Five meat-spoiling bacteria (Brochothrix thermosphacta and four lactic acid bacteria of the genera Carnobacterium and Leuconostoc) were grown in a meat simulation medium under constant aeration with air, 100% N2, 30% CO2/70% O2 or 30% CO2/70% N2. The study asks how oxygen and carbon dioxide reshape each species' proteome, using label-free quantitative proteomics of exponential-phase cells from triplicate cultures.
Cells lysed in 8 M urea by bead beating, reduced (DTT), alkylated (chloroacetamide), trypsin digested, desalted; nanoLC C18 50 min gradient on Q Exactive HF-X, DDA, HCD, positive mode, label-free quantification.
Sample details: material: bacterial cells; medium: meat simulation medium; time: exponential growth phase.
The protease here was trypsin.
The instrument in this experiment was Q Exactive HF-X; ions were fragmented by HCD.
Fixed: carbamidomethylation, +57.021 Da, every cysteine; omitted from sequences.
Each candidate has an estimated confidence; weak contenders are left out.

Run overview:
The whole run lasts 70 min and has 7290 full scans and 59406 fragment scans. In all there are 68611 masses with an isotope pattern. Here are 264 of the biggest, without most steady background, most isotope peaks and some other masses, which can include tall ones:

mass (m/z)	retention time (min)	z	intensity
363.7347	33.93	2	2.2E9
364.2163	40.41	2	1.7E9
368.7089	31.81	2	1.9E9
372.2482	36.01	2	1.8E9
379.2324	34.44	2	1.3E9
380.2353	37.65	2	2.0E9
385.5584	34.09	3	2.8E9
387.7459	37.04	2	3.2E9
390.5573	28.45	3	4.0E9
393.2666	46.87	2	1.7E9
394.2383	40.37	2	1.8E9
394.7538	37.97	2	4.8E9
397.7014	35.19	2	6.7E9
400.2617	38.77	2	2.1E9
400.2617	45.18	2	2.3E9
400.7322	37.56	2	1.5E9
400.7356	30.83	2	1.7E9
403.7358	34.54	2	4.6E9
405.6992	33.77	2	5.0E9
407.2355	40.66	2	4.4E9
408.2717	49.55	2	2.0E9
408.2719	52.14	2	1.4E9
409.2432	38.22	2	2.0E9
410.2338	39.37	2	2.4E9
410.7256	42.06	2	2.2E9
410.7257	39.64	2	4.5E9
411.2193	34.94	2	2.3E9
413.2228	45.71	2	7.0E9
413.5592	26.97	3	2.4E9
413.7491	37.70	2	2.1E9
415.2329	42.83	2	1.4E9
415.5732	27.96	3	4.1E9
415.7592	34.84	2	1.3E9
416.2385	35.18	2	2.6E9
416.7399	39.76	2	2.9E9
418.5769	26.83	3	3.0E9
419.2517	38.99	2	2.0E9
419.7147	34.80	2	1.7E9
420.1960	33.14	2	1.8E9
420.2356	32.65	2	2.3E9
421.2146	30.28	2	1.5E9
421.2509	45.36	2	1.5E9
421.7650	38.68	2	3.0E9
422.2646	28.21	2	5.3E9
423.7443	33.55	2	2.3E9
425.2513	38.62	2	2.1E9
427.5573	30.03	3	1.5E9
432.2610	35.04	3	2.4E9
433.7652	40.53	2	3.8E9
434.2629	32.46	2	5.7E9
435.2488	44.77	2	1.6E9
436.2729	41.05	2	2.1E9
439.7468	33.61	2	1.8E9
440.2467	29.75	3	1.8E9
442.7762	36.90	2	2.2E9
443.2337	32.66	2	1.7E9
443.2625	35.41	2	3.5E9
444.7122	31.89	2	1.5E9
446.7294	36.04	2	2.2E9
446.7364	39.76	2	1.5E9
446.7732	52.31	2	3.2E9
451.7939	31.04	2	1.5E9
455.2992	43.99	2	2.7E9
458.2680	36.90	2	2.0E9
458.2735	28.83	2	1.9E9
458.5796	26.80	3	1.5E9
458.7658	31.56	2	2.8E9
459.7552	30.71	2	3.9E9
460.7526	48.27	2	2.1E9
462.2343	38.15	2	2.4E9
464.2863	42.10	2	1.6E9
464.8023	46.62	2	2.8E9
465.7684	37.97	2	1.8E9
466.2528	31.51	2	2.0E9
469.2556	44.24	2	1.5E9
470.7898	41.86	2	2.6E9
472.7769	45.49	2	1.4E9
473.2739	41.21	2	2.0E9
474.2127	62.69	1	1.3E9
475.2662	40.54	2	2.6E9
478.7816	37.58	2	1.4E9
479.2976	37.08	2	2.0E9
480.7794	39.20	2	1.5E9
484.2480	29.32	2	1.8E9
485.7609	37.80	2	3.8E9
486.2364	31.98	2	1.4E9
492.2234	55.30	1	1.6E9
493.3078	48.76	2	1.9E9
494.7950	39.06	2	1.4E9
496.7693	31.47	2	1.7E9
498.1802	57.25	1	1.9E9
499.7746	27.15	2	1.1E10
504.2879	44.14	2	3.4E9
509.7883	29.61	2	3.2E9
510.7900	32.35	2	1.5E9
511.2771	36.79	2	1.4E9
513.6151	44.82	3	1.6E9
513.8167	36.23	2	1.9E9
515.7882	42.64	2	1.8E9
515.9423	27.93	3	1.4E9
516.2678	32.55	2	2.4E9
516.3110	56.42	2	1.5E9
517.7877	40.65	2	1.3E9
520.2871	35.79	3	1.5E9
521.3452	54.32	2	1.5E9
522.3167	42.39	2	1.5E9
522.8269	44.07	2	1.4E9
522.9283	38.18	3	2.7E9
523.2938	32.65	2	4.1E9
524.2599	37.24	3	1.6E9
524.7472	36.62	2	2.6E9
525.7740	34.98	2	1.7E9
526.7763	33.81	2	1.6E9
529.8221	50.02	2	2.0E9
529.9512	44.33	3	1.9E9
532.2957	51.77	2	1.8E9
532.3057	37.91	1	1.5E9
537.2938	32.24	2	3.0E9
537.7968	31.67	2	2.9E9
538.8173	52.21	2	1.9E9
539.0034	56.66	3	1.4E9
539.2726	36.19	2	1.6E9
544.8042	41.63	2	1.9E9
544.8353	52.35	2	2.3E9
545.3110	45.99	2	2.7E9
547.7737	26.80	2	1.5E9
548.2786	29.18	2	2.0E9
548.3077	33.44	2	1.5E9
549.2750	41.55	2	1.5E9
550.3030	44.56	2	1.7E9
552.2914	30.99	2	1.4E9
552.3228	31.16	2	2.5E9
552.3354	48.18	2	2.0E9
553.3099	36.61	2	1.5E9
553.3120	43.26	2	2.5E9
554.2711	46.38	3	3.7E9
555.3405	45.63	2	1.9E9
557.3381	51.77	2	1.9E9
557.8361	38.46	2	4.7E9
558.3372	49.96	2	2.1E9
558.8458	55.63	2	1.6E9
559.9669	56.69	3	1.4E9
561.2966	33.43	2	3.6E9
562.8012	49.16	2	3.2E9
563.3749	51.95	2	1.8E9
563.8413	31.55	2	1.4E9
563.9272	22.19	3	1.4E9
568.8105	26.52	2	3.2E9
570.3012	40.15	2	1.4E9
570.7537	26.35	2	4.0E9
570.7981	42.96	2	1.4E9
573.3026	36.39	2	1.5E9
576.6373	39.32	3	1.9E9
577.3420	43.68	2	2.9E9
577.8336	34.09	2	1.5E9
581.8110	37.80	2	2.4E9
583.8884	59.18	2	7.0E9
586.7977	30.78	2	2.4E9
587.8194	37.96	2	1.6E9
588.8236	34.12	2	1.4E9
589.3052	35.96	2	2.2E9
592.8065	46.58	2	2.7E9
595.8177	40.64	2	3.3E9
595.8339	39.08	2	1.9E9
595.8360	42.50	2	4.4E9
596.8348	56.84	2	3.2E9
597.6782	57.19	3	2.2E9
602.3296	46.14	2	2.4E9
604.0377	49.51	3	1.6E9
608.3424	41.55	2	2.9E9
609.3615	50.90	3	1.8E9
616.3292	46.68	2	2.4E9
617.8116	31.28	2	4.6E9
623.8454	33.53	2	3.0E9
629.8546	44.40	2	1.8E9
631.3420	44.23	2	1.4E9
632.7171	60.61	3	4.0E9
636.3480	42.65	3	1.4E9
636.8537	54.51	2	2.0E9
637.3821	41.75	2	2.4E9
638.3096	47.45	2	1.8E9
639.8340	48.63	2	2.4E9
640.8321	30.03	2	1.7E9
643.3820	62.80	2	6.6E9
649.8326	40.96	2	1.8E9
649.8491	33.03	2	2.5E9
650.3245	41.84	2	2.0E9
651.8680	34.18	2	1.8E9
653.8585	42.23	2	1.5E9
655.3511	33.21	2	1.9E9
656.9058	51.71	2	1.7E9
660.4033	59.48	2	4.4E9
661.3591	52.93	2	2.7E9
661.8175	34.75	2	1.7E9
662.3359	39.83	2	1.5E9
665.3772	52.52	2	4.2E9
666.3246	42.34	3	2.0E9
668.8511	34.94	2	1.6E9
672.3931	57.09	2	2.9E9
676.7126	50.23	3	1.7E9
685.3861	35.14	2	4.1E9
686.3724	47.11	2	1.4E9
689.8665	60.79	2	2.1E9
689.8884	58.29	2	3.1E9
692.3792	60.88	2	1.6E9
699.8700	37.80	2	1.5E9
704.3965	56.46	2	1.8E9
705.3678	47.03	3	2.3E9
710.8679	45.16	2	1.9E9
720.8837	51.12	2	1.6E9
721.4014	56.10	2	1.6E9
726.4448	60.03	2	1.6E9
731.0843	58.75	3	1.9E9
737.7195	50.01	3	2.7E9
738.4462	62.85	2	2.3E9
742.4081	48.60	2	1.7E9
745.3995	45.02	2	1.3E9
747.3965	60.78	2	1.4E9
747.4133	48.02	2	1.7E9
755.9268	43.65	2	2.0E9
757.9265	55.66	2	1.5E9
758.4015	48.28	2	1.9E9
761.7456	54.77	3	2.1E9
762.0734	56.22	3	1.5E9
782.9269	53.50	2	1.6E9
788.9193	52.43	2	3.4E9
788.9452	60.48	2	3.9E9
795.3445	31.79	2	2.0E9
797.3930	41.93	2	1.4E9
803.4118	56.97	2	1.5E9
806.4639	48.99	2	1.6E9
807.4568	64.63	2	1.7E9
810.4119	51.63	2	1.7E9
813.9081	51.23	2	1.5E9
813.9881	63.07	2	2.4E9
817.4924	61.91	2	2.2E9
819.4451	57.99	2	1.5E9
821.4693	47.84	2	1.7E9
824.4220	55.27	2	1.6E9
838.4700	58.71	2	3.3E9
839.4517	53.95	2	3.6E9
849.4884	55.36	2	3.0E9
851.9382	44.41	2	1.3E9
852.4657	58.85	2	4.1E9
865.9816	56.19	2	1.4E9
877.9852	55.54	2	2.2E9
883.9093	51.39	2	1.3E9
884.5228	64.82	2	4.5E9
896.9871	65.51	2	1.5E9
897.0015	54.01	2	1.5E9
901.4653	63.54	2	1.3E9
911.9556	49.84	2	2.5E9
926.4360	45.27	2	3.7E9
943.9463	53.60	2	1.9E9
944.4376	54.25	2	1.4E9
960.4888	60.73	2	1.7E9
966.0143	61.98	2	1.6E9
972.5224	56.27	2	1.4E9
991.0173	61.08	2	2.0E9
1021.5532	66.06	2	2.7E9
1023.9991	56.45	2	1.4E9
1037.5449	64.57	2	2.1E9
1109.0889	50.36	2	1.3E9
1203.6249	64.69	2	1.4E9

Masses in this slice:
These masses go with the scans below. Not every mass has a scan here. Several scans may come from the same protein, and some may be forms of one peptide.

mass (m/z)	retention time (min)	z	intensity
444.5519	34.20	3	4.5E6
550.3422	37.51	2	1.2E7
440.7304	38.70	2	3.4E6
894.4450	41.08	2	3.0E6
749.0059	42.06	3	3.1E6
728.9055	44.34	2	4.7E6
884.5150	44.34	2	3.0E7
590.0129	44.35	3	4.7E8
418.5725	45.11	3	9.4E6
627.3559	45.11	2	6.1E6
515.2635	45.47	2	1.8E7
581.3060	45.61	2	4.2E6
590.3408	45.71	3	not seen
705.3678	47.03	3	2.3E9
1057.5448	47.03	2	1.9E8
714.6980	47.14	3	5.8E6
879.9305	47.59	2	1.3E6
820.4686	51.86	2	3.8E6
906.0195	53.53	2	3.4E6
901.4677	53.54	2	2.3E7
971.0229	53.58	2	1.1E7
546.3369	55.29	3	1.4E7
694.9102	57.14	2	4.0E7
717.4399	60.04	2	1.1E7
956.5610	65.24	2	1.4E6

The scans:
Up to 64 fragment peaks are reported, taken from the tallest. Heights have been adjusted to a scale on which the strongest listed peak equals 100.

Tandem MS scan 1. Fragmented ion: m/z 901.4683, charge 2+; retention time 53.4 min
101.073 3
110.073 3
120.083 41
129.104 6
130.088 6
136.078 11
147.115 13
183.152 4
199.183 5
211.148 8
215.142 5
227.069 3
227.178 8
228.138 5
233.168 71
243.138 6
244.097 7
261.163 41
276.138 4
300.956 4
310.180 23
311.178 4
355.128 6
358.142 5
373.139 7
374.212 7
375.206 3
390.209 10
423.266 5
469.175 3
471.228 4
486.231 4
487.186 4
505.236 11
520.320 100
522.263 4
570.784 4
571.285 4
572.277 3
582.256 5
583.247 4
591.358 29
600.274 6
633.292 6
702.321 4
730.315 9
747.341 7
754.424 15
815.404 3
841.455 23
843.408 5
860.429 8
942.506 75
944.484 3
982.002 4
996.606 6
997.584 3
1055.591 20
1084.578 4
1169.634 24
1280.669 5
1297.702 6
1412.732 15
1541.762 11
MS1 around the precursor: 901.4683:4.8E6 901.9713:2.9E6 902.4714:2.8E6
Matched peaks:
ion	m/z
y1+	147.12
y2+	310.18
y3+	423.27
y4+	520.32
y5+	591.36
y6+	754.42
y7+	841.46
y8+	942.51
y9+	1055.59
y10+	1169.63
y11+	1297.70
y12+	1412.73
y13+	1541.76
b2+	261.16
b3+	390.21
b4+	505.24
b5+	633.29
b6+	747.34
b7+	860.43
y1-H2O+	129.10
y1-NH3+	130.09
y11-NH3+	1280.67
b6-NH3+	730.32
b7-NH3+	843.41
a2+	233.17
internal PL-CO	183.15
internal PL	211.15
internal IT	215.14
internal NI	228.14
internal LE	243.14
internal DQ	244.10
internal EDQ-H2O	355.13
internal DQN	358.14
internal EDQ	373.14
internal PLY	374.21
internal DQNI	471.23
internal EDQN	487.19
immonium Q	101.07
immonium F	120.08
immonium Y	136.08
Leading candidate: FLEDQNITSYAPLYK (99%)

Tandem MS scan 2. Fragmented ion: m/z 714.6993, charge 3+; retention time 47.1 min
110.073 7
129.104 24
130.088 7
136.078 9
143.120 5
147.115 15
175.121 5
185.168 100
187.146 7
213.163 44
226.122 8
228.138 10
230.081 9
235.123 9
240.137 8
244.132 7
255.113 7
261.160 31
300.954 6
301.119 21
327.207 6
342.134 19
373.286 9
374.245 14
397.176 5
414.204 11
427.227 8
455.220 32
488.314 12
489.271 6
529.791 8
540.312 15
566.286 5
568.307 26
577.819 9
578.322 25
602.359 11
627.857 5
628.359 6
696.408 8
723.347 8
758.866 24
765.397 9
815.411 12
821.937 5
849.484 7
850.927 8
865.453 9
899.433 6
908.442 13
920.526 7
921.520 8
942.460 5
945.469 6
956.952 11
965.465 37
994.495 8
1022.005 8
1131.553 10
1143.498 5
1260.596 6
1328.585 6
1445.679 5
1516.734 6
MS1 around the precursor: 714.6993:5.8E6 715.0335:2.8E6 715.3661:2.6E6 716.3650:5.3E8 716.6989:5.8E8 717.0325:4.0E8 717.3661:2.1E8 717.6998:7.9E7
Matched peaks:
ion	m/z
y1+	147.12
y2+	261.16
y3+	374.25
y4+	489.27
y5+	602.36
y8+	994.50
y9+	1131.55
y9++	566.29
y10+	1260.60
y12+	1445.68
y12++	723.35
y13+	1516.73
y13++	758.87
y14++	815.41
y15++	850.93
y16++	908.44
y17++	965.47
y18++	1022.01
b2+	213.16
b3+	327.21
y1-H2O+	129.10
y1-NH3+	130.09
y2-NH3+	244.13
y16-H2O++	899.43
y17-NH3++	956.95
b9-NH3+	865.45
a2+	185.17
internal LN	228.14
internal NS[Formyl]	230.08
internal NS[Formyl]A	301.12
internal LNS[Formyl]A	414.20
immonium H	110.07
immonium Y	136.08
Leading candidate: VLNS[Formyl]AIANAEHNYDLDINK (90%)

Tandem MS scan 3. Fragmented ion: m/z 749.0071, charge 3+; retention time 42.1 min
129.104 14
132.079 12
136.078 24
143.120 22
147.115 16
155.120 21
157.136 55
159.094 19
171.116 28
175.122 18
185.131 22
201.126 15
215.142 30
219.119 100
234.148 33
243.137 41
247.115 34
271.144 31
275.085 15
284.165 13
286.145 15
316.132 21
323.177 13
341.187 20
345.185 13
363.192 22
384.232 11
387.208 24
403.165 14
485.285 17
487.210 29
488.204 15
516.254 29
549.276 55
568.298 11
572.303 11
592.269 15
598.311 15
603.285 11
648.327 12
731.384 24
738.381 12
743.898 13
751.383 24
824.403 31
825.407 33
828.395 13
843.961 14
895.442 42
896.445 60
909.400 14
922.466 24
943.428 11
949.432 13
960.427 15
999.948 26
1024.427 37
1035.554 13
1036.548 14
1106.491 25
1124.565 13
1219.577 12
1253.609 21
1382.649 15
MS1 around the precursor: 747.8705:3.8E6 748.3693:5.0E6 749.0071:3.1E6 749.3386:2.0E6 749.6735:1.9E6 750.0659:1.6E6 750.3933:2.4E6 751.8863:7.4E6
Matched peaks:
ion	m/z
y1+	147.12
y5+	592.27
y7+	828.40
y8+	943.43
y9+	1106.49
y10+	1219.58
y11+	1382.65
y16++	949.43
y17++	999.95
b2+	247.12
y1-H2O+	129.10
b3-CH4SO+	284.17
a2+	219.12
immonium Y	136.08
Leading candidate: M[Oxidation]VTSDNAQYIYDHVESNDK (99%)

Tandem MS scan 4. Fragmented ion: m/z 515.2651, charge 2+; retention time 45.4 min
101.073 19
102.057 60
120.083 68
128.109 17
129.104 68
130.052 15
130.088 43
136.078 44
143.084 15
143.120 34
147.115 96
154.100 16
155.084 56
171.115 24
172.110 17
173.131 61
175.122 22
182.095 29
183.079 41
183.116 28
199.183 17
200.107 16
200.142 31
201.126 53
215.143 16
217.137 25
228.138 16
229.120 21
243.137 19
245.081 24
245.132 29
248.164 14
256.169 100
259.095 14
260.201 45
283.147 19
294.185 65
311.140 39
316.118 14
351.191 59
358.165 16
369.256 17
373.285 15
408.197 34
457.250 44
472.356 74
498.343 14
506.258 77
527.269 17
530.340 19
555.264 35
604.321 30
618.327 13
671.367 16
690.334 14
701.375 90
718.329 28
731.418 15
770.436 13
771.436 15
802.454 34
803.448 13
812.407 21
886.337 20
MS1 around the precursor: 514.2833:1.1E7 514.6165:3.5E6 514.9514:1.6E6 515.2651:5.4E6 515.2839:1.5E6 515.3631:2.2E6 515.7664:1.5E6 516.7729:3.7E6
Matched peaks:
ion	m/z
y1+	147.12
y2+	294.19
y3+	457.25
y4+	604.32
y5+	701.38
y5++	351.19
b2+	200.11
y1-H2O+	129.10
y1-NH3+	130.09
y6-H2O+	812.41
b2-H2O+	182.10
b2-NH3+	183.08
b3-H2O+	311.14
b4-H2O+	408.20
b5-H2O+	555.26
b6-H2O+	718.33
a1+	101.07
a2+	172.11
parent-H2O++	506.26
internal PF-CO	217.14
internal PF	245.13
immonium E	102.06
immonium F	120.08
immonium Y	136.08
Leading candidate: QAEPFYFK (99%)

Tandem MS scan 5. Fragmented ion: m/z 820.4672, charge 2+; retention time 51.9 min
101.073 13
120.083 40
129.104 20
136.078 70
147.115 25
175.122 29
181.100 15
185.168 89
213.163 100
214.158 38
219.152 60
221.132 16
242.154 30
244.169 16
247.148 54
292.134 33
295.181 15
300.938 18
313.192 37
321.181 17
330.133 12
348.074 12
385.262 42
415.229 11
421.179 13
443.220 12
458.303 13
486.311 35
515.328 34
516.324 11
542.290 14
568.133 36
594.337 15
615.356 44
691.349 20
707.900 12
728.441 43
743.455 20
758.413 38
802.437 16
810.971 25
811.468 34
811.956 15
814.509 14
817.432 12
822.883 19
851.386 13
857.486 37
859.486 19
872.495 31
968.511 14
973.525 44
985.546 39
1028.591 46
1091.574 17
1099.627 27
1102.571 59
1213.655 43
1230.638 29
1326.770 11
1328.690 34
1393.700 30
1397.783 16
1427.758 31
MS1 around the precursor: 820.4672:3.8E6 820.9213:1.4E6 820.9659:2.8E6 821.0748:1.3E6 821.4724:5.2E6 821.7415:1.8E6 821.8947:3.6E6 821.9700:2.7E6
Matched peaks:
ion	m/z
y1+	147.12
y4+	458.30
y5+	515.33
y7+	758.41
y8+	857.49
y9+	985.55
y11+	1213.66
y12+	1328.69
y13+	1427.76
b2+	213.16
b5+	542.29
y1-H2O+	129.10
y9-NH3+	968.51
a2+	185.17
internal VS[Formyl]D	330.13
internal VS[Formyl]DI	443.22
immonium Q	101.07
Leading candidate: LVVS[Formyl]DIQVNEGPTLK (90%)

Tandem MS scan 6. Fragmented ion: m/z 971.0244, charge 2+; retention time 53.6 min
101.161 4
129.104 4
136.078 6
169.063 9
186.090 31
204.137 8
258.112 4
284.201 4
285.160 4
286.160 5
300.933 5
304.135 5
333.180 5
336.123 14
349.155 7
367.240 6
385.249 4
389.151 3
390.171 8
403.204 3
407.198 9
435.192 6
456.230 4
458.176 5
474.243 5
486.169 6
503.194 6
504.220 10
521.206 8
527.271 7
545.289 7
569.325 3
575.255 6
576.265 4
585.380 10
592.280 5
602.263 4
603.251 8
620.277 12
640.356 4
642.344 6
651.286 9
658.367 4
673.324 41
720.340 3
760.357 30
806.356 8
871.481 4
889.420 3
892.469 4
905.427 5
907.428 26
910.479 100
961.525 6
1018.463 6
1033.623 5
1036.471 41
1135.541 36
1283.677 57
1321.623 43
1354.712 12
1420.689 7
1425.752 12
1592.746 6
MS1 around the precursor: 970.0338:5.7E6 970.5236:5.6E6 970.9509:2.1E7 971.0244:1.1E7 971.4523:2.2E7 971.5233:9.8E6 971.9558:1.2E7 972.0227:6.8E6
Matched peaks:
ion	m/z
y5+	585.38
y8+	871.48
y12+	1283.68
y12++	642.34
y13+	1354.71
y14+	1425.75
b3+	284.20
b4+	385.25
b7+	658.37
b4-H2O+	367.24
b6-H2O+	569.33
b7-H2O+	640.36
Leading candidate: GIITMAAPSEVNGDSPIIR (90%)
Probable co-eluting peptide: GQYGDVWVEFSPNEEGK, charge 2, m/z 970.95; its peaks: b2+ 186.09, y2+ 204.14, y3+ 333.18, b3+ 349.16, b5+ 521.21, b6+ 620.28, y6+ 673.32, y7+ 760.36, b7+ 806.36, b8+ 905.43, y8+ 907.43, y9+ 1036.47, y10+ 1135.54, y11+ 1321.62, y12+ 1420.69, y14+ 1592.75

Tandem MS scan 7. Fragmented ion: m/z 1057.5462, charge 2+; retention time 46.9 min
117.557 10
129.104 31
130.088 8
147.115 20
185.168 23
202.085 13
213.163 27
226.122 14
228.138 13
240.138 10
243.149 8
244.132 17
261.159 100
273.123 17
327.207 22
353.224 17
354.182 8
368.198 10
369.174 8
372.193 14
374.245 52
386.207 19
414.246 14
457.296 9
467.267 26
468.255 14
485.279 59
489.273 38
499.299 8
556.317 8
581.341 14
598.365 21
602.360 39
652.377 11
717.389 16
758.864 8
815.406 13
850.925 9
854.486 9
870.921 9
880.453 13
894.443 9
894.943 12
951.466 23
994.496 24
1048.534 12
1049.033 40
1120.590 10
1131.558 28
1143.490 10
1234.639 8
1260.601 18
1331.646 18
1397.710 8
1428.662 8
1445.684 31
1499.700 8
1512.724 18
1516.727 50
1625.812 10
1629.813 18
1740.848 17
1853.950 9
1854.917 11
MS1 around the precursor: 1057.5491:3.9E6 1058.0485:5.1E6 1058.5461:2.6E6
Compared with scan 2, this peptide measures about 28.00 Da lighter. The peaks in common include scan 2's y8+, y9+, y10+, y12+, y13+, y13++, y14++ and y15++. Shifted by that mass, divided by the ion's charge: scan 2's y16++ to 894.44, y17++ to 951.47.
Matched peaks:
ion	m/z
y1+	147.12
y2+	261.16
y3+	374.25
y4+	489.27
y5+	602.36
y6+	717.39
y7+	880.45
y8+	994.50
y9+	1131.56
y10+	1260.60
y11+	1331.65
y12+	1445.68
y13+	1516.73
y13++	758.86
y14+	1629.81
y14++	815.41
y15++	850.93
y16++	894.44
y17++	951.47
b2+	213.16
b3+	327.21
b5+	485.28
b6+	598.37
b9+	854.49
b11+	1120.59
b12+	1234.64
b13+	1397.71
b14+	1512.72
b15+	1625.81
b16+	1740.85
b16++	870.92
y1-H2O+	129.10
y1-NH3+	130.09
y2-H2O+	243.15
y2-NH3+	244.13
y12-NH3+	1428.66
y13-NH3+	1499.70
b5-H2O+	467.27
b5-NH3+	468.26
b6-NH3+	581.34
b7-NH3+	652.38
a2+	185.17
parent-H2O++	1048.53
parent-NH3++	1049.03
internal NS	202.09
internal LN	228.14
internal NSA	273.12
internal LNSA	386.21
y16++ 13C	894.94
Leading candidate: VLNSAIANAEHNYDLDINK (99%)

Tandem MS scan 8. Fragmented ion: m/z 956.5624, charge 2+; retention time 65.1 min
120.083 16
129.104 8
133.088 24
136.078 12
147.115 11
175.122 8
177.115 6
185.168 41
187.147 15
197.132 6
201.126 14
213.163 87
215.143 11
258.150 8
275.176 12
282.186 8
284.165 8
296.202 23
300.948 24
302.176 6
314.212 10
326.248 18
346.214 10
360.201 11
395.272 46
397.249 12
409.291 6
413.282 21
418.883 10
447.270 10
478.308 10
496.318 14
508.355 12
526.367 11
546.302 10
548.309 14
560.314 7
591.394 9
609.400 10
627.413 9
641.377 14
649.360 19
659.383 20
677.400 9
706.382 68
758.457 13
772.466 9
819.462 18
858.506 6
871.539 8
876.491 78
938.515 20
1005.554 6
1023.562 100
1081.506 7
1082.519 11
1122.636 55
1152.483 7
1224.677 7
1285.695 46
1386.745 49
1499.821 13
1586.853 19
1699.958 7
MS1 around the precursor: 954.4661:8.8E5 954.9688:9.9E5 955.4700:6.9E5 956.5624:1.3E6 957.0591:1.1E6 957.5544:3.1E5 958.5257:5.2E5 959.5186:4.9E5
Matched peaks:
ion	m/z
y1+	147.12
y2+	275.18
y3+	346.21
y5+	548.31
y6+	649.36
y7+	706.38
y8+	819.46
y9+	876.49
y10+	1023.56
y11+	1122.64
y12+	1285.70
y13+	1386.75
y14+	1499.82
y15+	1586.85
y16+	1699.96
b2+	213.16
b3+	326.25
b4+	413.28
b5+	526.37
b6+	627.41
y1-H2O+	129.10
y2-NH3+	258.15
y10-H2O+	1005.55
b4-H2O+	395.27
b5-H2O+	508.36
b6-H2O+	609.40
b7-H2O+	772.47
b8-H2O+	871.54
a2+	185.17
internal LT-CO	187.15
internal LT-H2O	197.13
internal IS	201.13
internal LT	215.14
internal SLT-H2O	284.17
internal ISL-H2O	296.20
internal SLT	302.18
internal ISL	314.21
immonium F	120.08
immonium Y	136.08
Leading candidate: IVISLTYVFGIGTTTAQK (99%)

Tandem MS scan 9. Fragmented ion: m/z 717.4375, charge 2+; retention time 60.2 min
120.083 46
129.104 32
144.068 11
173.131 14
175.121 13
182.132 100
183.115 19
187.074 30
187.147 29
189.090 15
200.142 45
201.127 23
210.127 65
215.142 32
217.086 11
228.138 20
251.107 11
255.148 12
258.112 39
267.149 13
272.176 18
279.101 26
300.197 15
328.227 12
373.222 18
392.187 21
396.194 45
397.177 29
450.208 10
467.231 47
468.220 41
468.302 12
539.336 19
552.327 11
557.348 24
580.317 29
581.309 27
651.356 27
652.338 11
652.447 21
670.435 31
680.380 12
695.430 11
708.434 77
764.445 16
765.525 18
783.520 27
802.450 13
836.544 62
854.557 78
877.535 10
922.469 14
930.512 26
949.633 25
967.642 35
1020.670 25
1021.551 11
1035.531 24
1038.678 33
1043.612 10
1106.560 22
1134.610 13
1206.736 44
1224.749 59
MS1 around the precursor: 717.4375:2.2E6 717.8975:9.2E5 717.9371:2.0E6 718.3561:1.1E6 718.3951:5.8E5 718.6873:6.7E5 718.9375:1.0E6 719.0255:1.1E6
Matched peaks:
ion	m/z
y1+	175.12
y2+	272.18
y3+	373.22
y5+	557.35
y6+	670.44
y7+	783.52
y8+	854.56
y9+	967.64
y10+	1038.68
y12+	1206.74
b2+	228.14
b4+	396.19
b5+	467.23
b6+	580.32
b7+	651.36
b8+	764.45
y2-NH3+	255.15
y4-H2O+	468.30
y5-H2O+	539.34
y8-H2O+	836.54
y9-H2O+	949.63
y10-H2O+	1020.67
b2-H2O+	210.13
b3-H2O+	267.15
b5-NH3+	450.21
a2+	200.14
parent-H2O++	708.43
internal LT-CO	187.15
internal LT	215.14
Leading candidate: QVGE[Dehydrated]AIAILALTPR (25%); else QVGEAIAILALT[Dehydrated]PR (10%); else other (65%)

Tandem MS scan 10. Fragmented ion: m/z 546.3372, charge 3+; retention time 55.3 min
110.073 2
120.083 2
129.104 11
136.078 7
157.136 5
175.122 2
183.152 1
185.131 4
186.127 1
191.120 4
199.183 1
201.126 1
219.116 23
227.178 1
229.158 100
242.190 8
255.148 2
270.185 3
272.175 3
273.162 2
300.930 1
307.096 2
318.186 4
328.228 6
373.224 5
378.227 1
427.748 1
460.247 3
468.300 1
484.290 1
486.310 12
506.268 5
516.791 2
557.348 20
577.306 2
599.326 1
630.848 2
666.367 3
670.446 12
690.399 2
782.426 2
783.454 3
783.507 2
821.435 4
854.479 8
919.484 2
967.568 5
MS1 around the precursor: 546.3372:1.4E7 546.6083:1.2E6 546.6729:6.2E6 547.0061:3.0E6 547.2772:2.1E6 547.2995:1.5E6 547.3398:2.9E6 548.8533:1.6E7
Matched peaks:
ion	m/z
y1+	175.12
y2+	272.18
y3+	373.22
y4+	486.31
y5+	557.35
b2+	186.13
b6+	599.33
b8+	783.45
b9+	854.48
b9++	427.75
b10+	967.57
b10++	484.29
y2-NH3+	255.15
y4-H2O+	468.30
Leading candidate: GKQVGEAIAILALTPR (99%)

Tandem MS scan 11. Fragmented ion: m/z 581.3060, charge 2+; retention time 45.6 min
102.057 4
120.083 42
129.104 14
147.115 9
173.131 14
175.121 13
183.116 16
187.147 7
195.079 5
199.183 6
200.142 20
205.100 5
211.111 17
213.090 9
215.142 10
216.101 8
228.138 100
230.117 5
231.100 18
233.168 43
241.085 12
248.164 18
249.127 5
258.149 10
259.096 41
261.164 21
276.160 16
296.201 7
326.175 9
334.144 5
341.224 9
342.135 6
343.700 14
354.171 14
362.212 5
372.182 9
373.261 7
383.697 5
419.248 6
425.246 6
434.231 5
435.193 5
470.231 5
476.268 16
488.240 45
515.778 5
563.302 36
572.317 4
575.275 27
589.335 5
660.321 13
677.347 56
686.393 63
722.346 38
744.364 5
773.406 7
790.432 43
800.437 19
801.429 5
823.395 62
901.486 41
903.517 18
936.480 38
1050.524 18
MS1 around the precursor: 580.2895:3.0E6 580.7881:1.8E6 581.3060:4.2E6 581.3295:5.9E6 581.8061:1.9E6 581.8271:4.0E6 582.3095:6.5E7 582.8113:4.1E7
Matched peaks:
ion	m/z
y1+	175.12
y3+	419.25
y4+	476.27
y5+	563.30
y6+	677.35
y7+	790.43
y8+	903.52
b2+	259.10
b3+	372.18
y6-NH3+	660.32
y7-NH3+	773.41
b2-H2O+	241.09
b3-H2O+	354.17
b8-NH3+	823.40
a1+	102.06
a2+	231.10
internal ILN	341.22
immonium F	120.08
Leading candidate: EEILNSGPFR (99%)

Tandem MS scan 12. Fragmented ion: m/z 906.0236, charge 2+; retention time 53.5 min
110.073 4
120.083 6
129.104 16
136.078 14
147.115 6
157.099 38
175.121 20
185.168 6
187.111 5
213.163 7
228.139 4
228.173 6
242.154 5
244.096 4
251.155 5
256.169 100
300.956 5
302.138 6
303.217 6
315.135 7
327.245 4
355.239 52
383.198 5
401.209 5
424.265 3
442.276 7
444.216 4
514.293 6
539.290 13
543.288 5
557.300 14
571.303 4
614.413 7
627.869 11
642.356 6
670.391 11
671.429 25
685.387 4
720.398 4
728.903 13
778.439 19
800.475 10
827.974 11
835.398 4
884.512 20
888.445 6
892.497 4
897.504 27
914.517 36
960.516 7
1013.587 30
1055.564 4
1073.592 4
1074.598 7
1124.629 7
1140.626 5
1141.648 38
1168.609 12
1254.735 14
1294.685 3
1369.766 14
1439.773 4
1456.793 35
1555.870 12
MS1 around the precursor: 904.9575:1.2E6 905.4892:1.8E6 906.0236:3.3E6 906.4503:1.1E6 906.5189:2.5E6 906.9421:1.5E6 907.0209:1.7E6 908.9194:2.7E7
Matched peaks:
ion	m/z
y1+	175.12
y2+	303.22
y5+	614.41
y6+	671.43
y7+	800.48
y8+	914.52
y9+	1013.59
y10+	1141.65
y11+	1254.74
y11++	627.87
y12+	1369.77
y12++	685.39
y13+	1456.79
y13++	728.90
y14+	1555.87
y14++	778.44
y15++	827.97
b1+	157.10
b2+	256.17
b3+	355.24
b4+	442.28
b5+	557.30
b6+	670.39
b12+	1294.69
y10-NH3+	1124.63
y13-NH3+	1439.77
b4-H2O+	424.27
b5-H2O+	539.29
a1+	129.10
a2+	228.17
a3+	327.25
internal VS	187.11
internal QV	228.14
internal IQ	242.15
internal NE	244.10
internal VSD	302.14
internal VVSD	401.21
internal SDIQ	444.22
Leading candidate: [Carbamyl]-LVVSDIQVNEGPTLKR (90%)

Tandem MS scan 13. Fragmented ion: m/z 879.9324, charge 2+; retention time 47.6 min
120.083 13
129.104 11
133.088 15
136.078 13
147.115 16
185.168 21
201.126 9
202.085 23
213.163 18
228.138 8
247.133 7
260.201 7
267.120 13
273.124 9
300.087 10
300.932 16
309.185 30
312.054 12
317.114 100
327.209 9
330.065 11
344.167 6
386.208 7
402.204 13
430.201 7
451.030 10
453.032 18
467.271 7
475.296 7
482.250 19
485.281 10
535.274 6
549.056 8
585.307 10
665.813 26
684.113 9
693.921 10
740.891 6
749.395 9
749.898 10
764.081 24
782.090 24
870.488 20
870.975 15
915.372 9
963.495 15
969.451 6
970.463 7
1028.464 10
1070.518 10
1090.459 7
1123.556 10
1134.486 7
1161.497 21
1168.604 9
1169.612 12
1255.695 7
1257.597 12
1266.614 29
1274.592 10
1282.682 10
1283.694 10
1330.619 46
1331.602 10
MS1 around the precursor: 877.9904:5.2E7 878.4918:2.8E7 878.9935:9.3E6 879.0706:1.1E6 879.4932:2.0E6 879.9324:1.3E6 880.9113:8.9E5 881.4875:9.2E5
Against scan 7, the neutral mass is about 355.23 Da lighter. Recurring here: that scan's b2+, b3+ and b5+. Moved by the same mass: that scan's y5+ to 247.13 (y2+ here), y12+ to 1090.46 (y9+ here), y13+ to 1161.50 (y10+ here), y14+ to 1274.59 (y11+ here).
Matched peaks:
ion	m/z
y2+	247.13
y9+	1090.46
y10+	1161.50
y11+	1274.59
b2+	213.16
b3+	327.21
b5+	485.28
b5-H2O+	467.27
a2+	185.17
immonium Y	136.08
Leading candidate: VLNSAIANAEHNYDLD (90%)

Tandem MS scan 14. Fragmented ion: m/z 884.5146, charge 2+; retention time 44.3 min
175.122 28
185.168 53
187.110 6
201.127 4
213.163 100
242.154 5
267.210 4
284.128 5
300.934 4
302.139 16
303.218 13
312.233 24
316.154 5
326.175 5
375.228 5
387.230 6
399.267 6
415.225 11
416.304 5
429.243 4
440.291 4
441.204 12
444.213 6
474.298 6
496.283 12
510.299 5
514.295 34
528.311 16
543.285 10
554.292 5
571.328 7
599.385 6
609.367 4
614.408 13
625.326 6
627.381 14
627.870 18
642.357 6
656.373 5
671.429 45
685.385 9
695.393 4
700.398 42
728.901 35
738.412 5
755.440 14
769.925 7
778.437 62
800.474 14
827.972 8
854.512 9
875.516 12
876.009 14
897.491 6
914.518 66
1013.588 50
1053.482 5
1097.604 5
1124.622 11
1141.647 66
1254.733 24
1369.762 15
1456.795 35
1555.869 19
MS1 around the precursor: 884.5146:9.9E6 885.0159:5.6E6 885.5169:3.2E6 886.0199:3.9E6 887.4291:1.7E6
Against scan 12, this peptide measures about 43.02 Da lighter. Recurring here: scan 12's y11++, y12+, y12++, y13+, y13++, y14+, y14++ and y15++. Moved by the same mass: scan 12's b4+ to 399.27, b5+ to 514.30, b6+ to 627.38.
Matched peaks:
ion	m/z
y1+	175.12
y2+	303.22
y3+	416.30
y5+	614.41
y6+	671.43
y7+	800.47
y8+	914.52
y9+	1013.59
y10+	1141.65
y10++	571.33
y11+	1254.73
y11++	627.87
y12+	1369.76
y12++	685.39
y13+	1456.80
y13++	728.90
y14+	1555.87
y14++	778.44
y15++	827.97
b2+	213.16
b3+	312.23
b4+	399.27
b5+	514.30
b6+	627.38
b7+	755.44
b8+	854.51
b10+	1097.60
y8-NH3+	897.49
y10-NH3+	1124.62
y14-NH3++	769.93
b5-H2O+	496.28
b6-H2O+	609.37
b7-NH3+	738.41
a2+	185.17
a6+	599.39
parent-H2O++	875.52
parent-NH3++	876.01
internal VS	187.11
internal IQ	242.15
internal EGP	284.13
internal VSD	302.14
internal SDI	316.15
internal VSDI	415.23
internal PTLK	440.29
internal SDIQ	444.21
Leading candidate: LVVSDIQVNEGPTLKR (99%)

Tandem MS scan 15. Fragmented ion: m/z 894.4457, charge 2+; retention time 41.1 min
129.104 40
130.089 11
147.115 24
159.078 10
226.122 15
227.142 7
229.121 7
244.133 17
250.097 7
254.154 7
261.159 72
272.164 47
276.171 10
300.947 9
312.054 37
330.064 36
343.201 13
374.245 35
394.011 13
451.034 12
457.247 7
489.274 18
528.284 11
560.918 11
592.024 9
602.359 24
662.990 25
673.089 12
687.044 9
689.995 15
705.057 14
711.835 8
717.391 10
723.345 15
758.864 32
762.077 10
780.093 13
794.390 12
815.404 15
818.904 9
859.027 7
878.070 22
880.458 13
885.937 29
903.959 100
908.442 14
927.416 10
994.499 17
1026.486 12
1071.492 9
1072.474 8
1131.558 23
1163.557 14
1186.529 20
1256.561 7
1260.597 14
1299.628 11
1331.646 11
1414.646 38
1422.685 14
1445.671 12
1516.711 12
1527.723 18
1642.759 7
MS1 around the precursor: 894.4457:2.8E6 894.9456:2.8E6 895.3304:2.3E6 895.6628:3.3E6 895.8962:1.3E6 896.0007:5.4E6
Relative to scan 7, this peptide measures about 326.20 Da lighter. Recurring here: scan 7's y8+, y9+, y10+, y11+, y12+, y13+, y13++ and y14++. Shifted by that mass: scan 7's b5+ to 159.08 (b2+ here), b6+ to 272.16 (b3+ here), b9+ to 528.28 (b6+ here), b11+ to 794.39 (b8+ here), b12+ to 908.44 (b9+ here).
Matched peaks:
ion	m/z
y1+	147.12
y2+	261.16
y3+	374.25
y4+	489.27
y5+	602.36
y6+	717.39
y7+	880.46
y8+	994.50
y9+	1131.56
y10+	1260.60
y11+	1331.65
y12+	1445.67
y12++	723.35
y13+	1516.71
y13++	758.86
y14++	815.40
b2+	159.08
b3+	272.16
b4+	343.20
b5+	457.25
b6+	528.28
b8+	794.39
b9+	908.44
b10+	1071.49
b11+	1186.53
b12+	1299.63
b13+	1414.65
b14+	1527.72
y1-H2O+	129.10
y1-NH3+	130.09
y2-NH3+	244.13
b3-H2O+	254.15
parent-NH3++	885.94
internal DL	229.12
Leading candidate: SAIANAEHNYDLDINK (99%)

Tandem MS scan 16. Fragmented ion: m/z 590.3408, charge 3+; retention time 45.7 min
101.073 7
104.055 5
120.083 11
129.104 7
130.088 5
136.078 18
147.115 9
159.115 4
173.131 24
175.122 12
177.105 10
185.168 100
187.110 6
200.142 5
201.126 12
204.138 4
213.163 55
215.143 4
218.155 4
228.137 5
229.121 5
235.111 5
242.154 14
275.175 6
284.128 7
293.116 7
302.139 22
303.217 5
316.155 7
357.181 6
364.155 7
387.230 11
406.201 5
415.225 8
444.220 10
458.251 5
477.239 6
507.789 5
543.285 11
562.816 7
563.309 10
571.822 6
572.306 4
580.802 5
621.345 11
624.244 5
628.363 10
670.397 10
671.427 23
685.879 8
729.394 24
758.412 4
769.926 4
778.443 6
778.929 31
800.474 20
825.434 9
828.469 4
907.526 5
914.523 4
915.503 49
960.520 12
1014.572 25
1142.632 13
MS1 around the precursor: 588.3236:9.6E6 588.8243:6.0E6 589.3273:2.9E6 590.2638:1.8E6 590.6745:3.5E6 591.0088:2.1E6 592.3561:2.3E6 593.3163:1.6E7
Against scan 14, this peptide measures about 0.99 Da heavier. Shared peaks include that scan's b2+, y1+, y2+, y6+ and y7+. Moved by the same mass, divided by the ion's charge: scan 14's y8+ to 915.50, y9+ to 1014.57, y10+ to 1142.63, y10++ to 571.82, y11++ to 628.36.
Matched peaks:
ion	m/z
y1+	175.12
y2+	303.22
y6+	671.43
y7+	800.47
y8+	915.50
y8++	458.25
y9+	1014.57
y9++	507.79
y10+	1142.63
y10++	571.82
y11++	628.36
y12++	685.88
y13++	729.39
y14++	778.93
y15++	828.47
b2+	213.16
y3-NH3++	200.14
y10-H2O++	562.82
y10-NH3++	563.31
y14-H2O++	769.93
a2+	185.17
internal VS-CO	159.12
internal VS	187.11
internal DI-CO	201.13
internal TL	215.14
internal QV	228.14
internal DI	229.12
internal IQ	242.15
internal EGP	284.13
internal VSD	302.14
internal SDI	316.16
internal DIQ	357.18
internal VSDI	415.23
immonium Q	101.07
Leading candidate: LVVSDIQVN[Deamidated]EGPTLKR (99%)

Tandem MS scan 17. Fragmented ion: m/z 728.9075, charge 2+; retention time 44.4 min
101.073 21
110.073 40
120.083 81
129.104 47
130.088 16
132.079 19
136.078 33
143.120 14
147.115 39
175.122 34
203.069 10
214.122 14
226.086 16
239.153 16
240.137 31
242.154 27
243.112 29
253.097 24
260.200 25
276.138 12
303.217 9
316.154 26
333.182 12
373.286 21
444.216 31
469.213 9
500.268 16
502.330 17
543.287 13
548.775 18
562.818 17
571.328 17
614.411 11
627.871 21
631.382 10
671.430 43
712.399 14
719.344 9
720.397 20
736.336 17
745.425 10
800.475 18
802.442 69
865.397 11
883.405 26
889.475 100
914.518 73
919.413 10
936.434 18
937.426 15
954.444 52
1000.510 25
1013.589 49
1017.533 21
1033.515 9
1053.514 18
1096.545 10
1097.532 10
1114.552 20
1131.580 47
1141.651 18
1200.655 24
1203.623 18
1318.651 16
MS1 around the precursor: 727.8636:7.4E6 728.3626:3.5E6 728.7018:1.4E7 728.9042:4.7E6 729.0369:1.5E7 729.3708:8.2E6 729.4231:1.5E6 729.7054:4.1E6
Compared with scan 14, this peptide measures about 311.21 Da lighter. The two peak together, so the shorter may have broken off the longer in the ion source. Shared peaks include scan 14's y5+, y6+, y7+, y8+, y9+, y10+, y10++ and y11++. Shifted by that mass: that scan's b7+ to 444.22 (b4+ here), b8+ to 543.29 (b5+ here).
Matched peaks:
ion	m/z
y1+	175.12
y2+	303.22
y5+	614.41
y6+	671.43
y7+	800.48
y8+	914.52
y9+	1013.59
y10+	1141.65
y10++	571.33
y11++	627.87
b2+	203.07
b3+	316.15
b4+	444.22
b5+	543.29
y10-NH3++	562.82
immonium Q	101.07
Leading candidate: SDIQVNEGPTLKR (90%)

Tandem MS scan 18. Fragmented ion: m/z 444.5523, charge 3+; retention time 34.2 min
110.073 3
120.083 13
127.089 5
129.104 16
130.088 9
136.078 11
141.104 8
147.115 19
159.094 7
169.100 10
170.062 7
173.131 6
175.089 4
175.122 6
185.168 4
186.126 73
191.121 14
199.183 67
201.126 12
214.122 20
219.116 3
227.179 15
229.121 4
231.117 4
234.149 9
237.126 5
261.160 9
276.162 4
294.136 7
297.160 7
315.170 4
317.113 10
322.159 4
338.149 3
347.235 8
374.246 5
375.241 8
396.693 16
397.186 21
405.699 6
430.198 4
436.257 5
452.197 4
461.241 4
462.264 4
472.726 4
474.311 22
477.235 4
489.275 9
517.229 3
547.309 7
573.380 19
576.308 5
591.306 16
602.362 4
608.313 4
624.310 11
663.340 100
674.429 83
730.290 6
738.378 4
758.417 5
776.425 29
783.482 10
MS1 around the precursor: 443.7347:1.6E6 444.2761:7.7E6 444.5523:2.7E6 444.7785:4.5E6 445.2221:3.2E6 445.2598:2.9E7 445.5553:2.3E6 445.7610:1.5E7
Against scan 15, the neutral mass is about 456.24 Da lighter. Shared peaks include scan 15's y1+, y2+, y3+, y4+ and y5+. Moved by the same mass: scan 15's b8+ to 338.15 (b3+ here), b9+ to 452.20 (b4+ here), b11+ to 730.29 (b6+ here).
Matched peaks:
ion	m/z
y1+	147.12
y2+	261.16
y3+	374.25
y4+	489.28
y5+	602.36
b3+	338.15
b4+	452.20
b6+	730.29
y1-H2O+	129.10
y1-NH3+	130.09
immonium H	110.07
immonium Y	136.08
Leading candidate: AEHNYDLDINK (90%)

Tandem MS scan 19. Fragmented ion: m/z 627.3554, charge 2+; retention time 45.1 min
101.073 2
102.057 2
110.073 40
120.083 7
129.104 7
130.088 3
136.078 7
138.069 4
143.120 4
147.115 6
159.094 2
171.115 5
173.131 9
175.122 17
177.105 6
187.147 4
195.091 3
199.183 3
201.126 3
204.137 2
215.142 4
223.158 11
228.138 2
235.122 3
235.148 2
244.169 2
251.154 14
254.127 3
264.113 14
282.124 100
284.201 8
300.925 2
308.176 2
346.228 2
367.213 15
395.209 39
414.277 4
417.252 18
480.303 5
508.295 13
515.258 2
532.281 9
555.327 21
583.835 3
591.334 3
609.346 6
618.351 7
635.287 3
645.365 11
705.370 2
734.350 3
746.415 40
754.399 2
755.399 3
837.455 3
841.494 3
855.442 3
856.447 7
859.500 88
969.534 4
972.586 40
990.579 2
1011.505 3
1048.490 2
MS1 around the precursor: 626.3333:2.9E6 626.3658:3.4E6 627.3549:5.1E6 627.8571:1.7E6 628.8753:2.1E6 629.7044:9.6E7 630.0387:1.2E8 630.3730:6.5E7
Matched peaks:
ion	m/z
y1+	175.12
y3+	417.25
y4+	532.28
y5+	645.37
y6+	746.42
y7+	859.50
y8+	972.59
y9++	555.33
y10++	583.84
b3+	282.12
b4+	395.21
b5+	508.30
b6+	609.35
b8+	837.46
y4-NH3+	515.26
y7-H2O+	841.49
b3-H2O+	264.11
b6-H2O+	591.33
a3+	254.13
a4+	367.21
a5+	480.30
parent-H2O++	618.35
internal LT-CO	187.15
internal GH	195.09
internal LT	215.14
internal HI-CO	223.16
internal HI	251.15
internal GHI	308.18
immonium E	102.06
immonium H	110.07
Leading candidate: SGHILTLDIER (99%)

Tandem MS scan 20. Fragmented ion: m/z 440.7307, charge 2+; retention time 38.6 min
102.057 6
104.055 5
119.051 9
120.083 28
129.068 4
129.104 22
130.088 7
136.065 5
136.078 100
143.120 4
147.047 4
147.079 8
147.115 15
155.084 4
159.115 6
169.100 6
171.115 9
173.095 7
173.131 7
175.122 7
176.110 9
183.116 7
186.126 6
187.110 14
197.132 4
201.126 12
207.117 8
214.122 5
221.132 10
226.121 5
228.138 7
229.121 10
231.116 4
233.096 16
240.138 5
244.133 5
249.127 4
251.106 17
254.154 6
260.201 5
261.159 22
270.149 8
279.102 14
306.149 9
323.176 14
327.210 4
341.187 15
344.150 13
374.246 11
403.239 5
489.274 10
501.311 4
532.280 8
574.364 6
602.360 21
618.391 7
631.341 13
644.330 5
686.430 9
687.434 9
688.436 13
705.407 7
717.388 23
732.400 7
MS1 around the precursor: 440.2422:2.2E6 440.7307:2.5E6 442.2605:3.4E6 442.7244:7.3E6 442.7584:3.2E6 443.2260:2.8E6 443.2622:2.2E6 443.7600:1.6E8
Compared with scan 18, the neutral mass is about 451.19 Da lighter. Shared peaks include that scan's y1+, y2+, y3+, y4+ and y5+. Shifted by that mass: that scan's b6+ to 279.10 (b2+ here).
Matched peaks:
ion	m/z
y1+	147.12
y2+	261.16
y3+	374.25
y4+	489.27
y5+	602.36
y6+	717.39
b2+	279.10
y1-H2O+	129.10
y1-NH3+	130.09
y2-NH3+	244.13
a2+	251.11
internal DLD	344.15
immonium Y	136.08
Leading candidate: YDLDINK (99%)

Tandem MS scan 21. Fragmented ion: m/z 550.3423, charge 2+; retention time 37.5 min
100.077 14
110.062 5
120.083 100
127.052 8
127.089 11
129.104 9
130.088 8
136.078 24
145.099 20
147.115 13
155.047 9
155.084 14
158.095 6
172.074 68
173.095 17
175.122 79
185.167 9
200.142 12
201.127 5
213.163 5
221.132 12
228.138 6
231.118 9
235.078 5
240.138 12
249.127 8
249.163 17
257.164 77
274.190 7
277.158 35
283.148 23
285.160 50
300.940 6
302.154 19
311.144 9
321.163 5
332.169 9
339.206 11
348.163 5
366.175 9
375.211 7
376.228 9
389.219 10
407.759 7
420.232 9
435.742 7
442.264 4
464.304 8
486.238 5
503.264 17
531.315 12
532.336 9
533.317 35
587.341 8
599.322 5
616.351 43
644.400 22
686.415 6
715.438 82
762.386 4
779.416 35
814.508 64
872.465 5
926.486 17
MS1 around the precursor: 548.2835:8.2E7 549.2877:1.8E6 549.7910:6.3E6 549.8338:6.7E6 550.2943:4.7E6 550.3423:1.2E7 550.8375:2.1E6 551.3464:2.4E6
Matched peaks:
ion	m/z
y1+	175.12
y4+	531.32
y5+	644.40
y6+	715.44
y7+	814.51
y7++	407.76
y1-NH3+	158.10
y4-H2O++	257.16
Leading candidate: REVALDIKR (90%)

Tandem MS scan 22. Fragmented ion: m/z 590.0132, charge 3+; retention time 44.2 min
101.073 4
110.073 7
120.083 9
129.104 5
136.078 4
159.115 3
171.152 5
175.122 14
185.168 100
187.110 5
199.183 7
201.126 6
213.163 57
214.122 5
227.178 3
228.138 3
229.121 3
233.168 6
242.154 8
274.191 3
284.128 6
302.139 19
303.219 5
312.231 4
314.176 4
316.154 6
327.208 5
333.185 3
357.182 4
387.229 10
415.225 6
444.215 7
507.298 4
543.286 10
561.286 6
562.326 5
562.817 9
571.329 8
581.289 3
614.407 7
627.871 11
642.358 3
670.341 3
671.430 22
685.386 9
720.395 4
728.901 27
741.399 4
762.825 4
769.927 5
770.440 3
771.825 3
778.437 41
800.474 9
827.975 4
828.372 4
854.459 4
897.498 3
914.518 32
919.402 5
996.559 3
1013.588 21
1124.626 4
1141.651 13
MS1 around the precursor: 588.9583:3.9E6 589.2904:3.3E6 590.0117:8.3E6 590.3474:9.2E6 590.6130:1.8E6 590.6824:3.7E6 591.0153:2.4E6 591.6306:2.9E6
Same neutral mass as scan 14, in a different charge state and at about the same time. Recurring here: scan 14's y9+, y10+, y10++, y11++, y12++, y13++, y14++ and y15++.
Matched peaks:
ion	m/z
y1+	175.12
y2+	303.22
y5+	614.41
y6+	671.43
y7+	800.47
y8+	914.52
y9+	1013.59
y9++	507.30
y10+	1141.65
y10++	571.33
y11++	627.87
y12++	685.39
y13++	728.90
y14++	778.44
y15++	827.98
b2+	213.16
b3+	312.23
y8-NH3+	897.50
y9-NH3+	996.56
y10-NH3+	1124.63
y10-H2O++	562.33
y10-NH3++	562.82
y13-NH3++	720.40
y14-NH3++	769.93
a2+	185.17
internal VS-CO	159.12
internal VS	187.11
internal DI-CO	201.13
internal VN	214.12
internal QV	228.14
internal DI	229.12
internal IQ	242.15
internal EGP	284.13
internal VSD	302.14
internal SDI	316.15
internal DIQ	357.18
internal VSDI	415.23
internal SDIQ	444.22
immonium Q	101.07
Leading candidate: LVVSDIQVNEGPTLKR (99%)

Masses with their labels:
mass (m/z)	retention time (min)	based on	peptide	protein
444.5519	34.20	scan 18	AEHNYDLDINK	rplV
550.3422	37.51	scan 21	REVALDIKR	rpsM
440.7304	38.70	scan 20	YDLDINK	rplV
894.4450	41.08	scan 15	SAIANAEHNYDLDINK	rplV
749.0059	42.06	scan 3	M[Oxidation]VTSDNAQYIYDHVESNDK	Carboxylesterase (A0A1D2LWU7)
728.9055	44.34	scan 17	SDIQVNEGPTLKR	rplV
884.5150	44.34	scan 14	LVVSDIQVNEGPTLKR	rplV
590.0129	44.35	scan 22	LVVSDIQVNEGPTLKR	rplV
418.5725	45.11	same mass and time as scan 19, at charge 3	SGHILTLDIER	Carboxylesterase (A0A1D2LWU7)
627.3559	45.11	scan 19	SGHILTLDIER	Carboxylesterase (A0A1D2LWU7)
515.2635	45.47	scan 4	QAEPFYFK	Carboxylesterase (A0A1D2LWU7)
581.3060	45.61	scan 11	EEILNSGPFR	MerR family transcriptional regulator (A0A291C0R1)
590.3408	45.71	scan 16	LVVSDIQVN[Deamidated]EGPTLKR	rplV
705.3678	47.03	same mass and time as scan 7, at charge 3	VLNSAIANAEHNYDLDINK	rplV
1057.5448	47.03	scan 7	VLNSAIANAEHNYDLDINK	rplV
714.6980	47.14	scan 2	VLNS[Formyl]AIANAEHNYDLDINK	rplV
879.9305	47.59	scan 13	VLNSAIANAEHNYDLD	rplV
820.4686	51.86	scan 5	LVVS[Formyl]DIQVNEGPTLK	rplV
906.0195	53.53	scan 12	[Carbamyl]-LVVSDIQVNEGPTLKR	rplV
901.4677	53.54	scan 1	FLEDQNITSYAPLYK	Carboxylesterase (A0A1D2LWU7)
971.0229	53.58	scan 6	GIITMAAPSEVNGDSPIIR	Carboxylesterase (A0A1D2LWU7)
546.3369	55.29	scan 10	GKQVGEAIAILALTPR	rplV
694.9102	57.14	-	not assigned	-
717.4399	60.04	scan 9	QVGE[Dehydrated]AIAILALTPR (only a guess)	rplV, if the peptide is right
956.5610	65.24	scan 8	IVISLTYVFGIGTTTAQK	rpsM

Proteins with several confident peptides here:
- Scans 1, 3, 4, 6 and 19: 5 peptides of Carboxylesterase (CNY62_07980, A0A1D2LWU7). These scans cover residues 5-12, 37-51, 110-128, 194-212 and 220-230 of its 248 residues.
- Scans 2, 5, 7, 10, 12, 13, 14, 15, 16, 17, 18, 20 and 22: 9 peptides of Large ribosomal subunit protein uL22 (rplV, A0A1D2LCI4). These scans cover residues 30-45 and 54-88 of its 114 residues. Scan 9 may belong here too.
- Scans 8 and 21: 2 peptides of Small ribosomal subunit protein uS13 (rpsM, A0A1D2JVK1). These scans cover residues 15-32 and 71-79 of its 121 residues.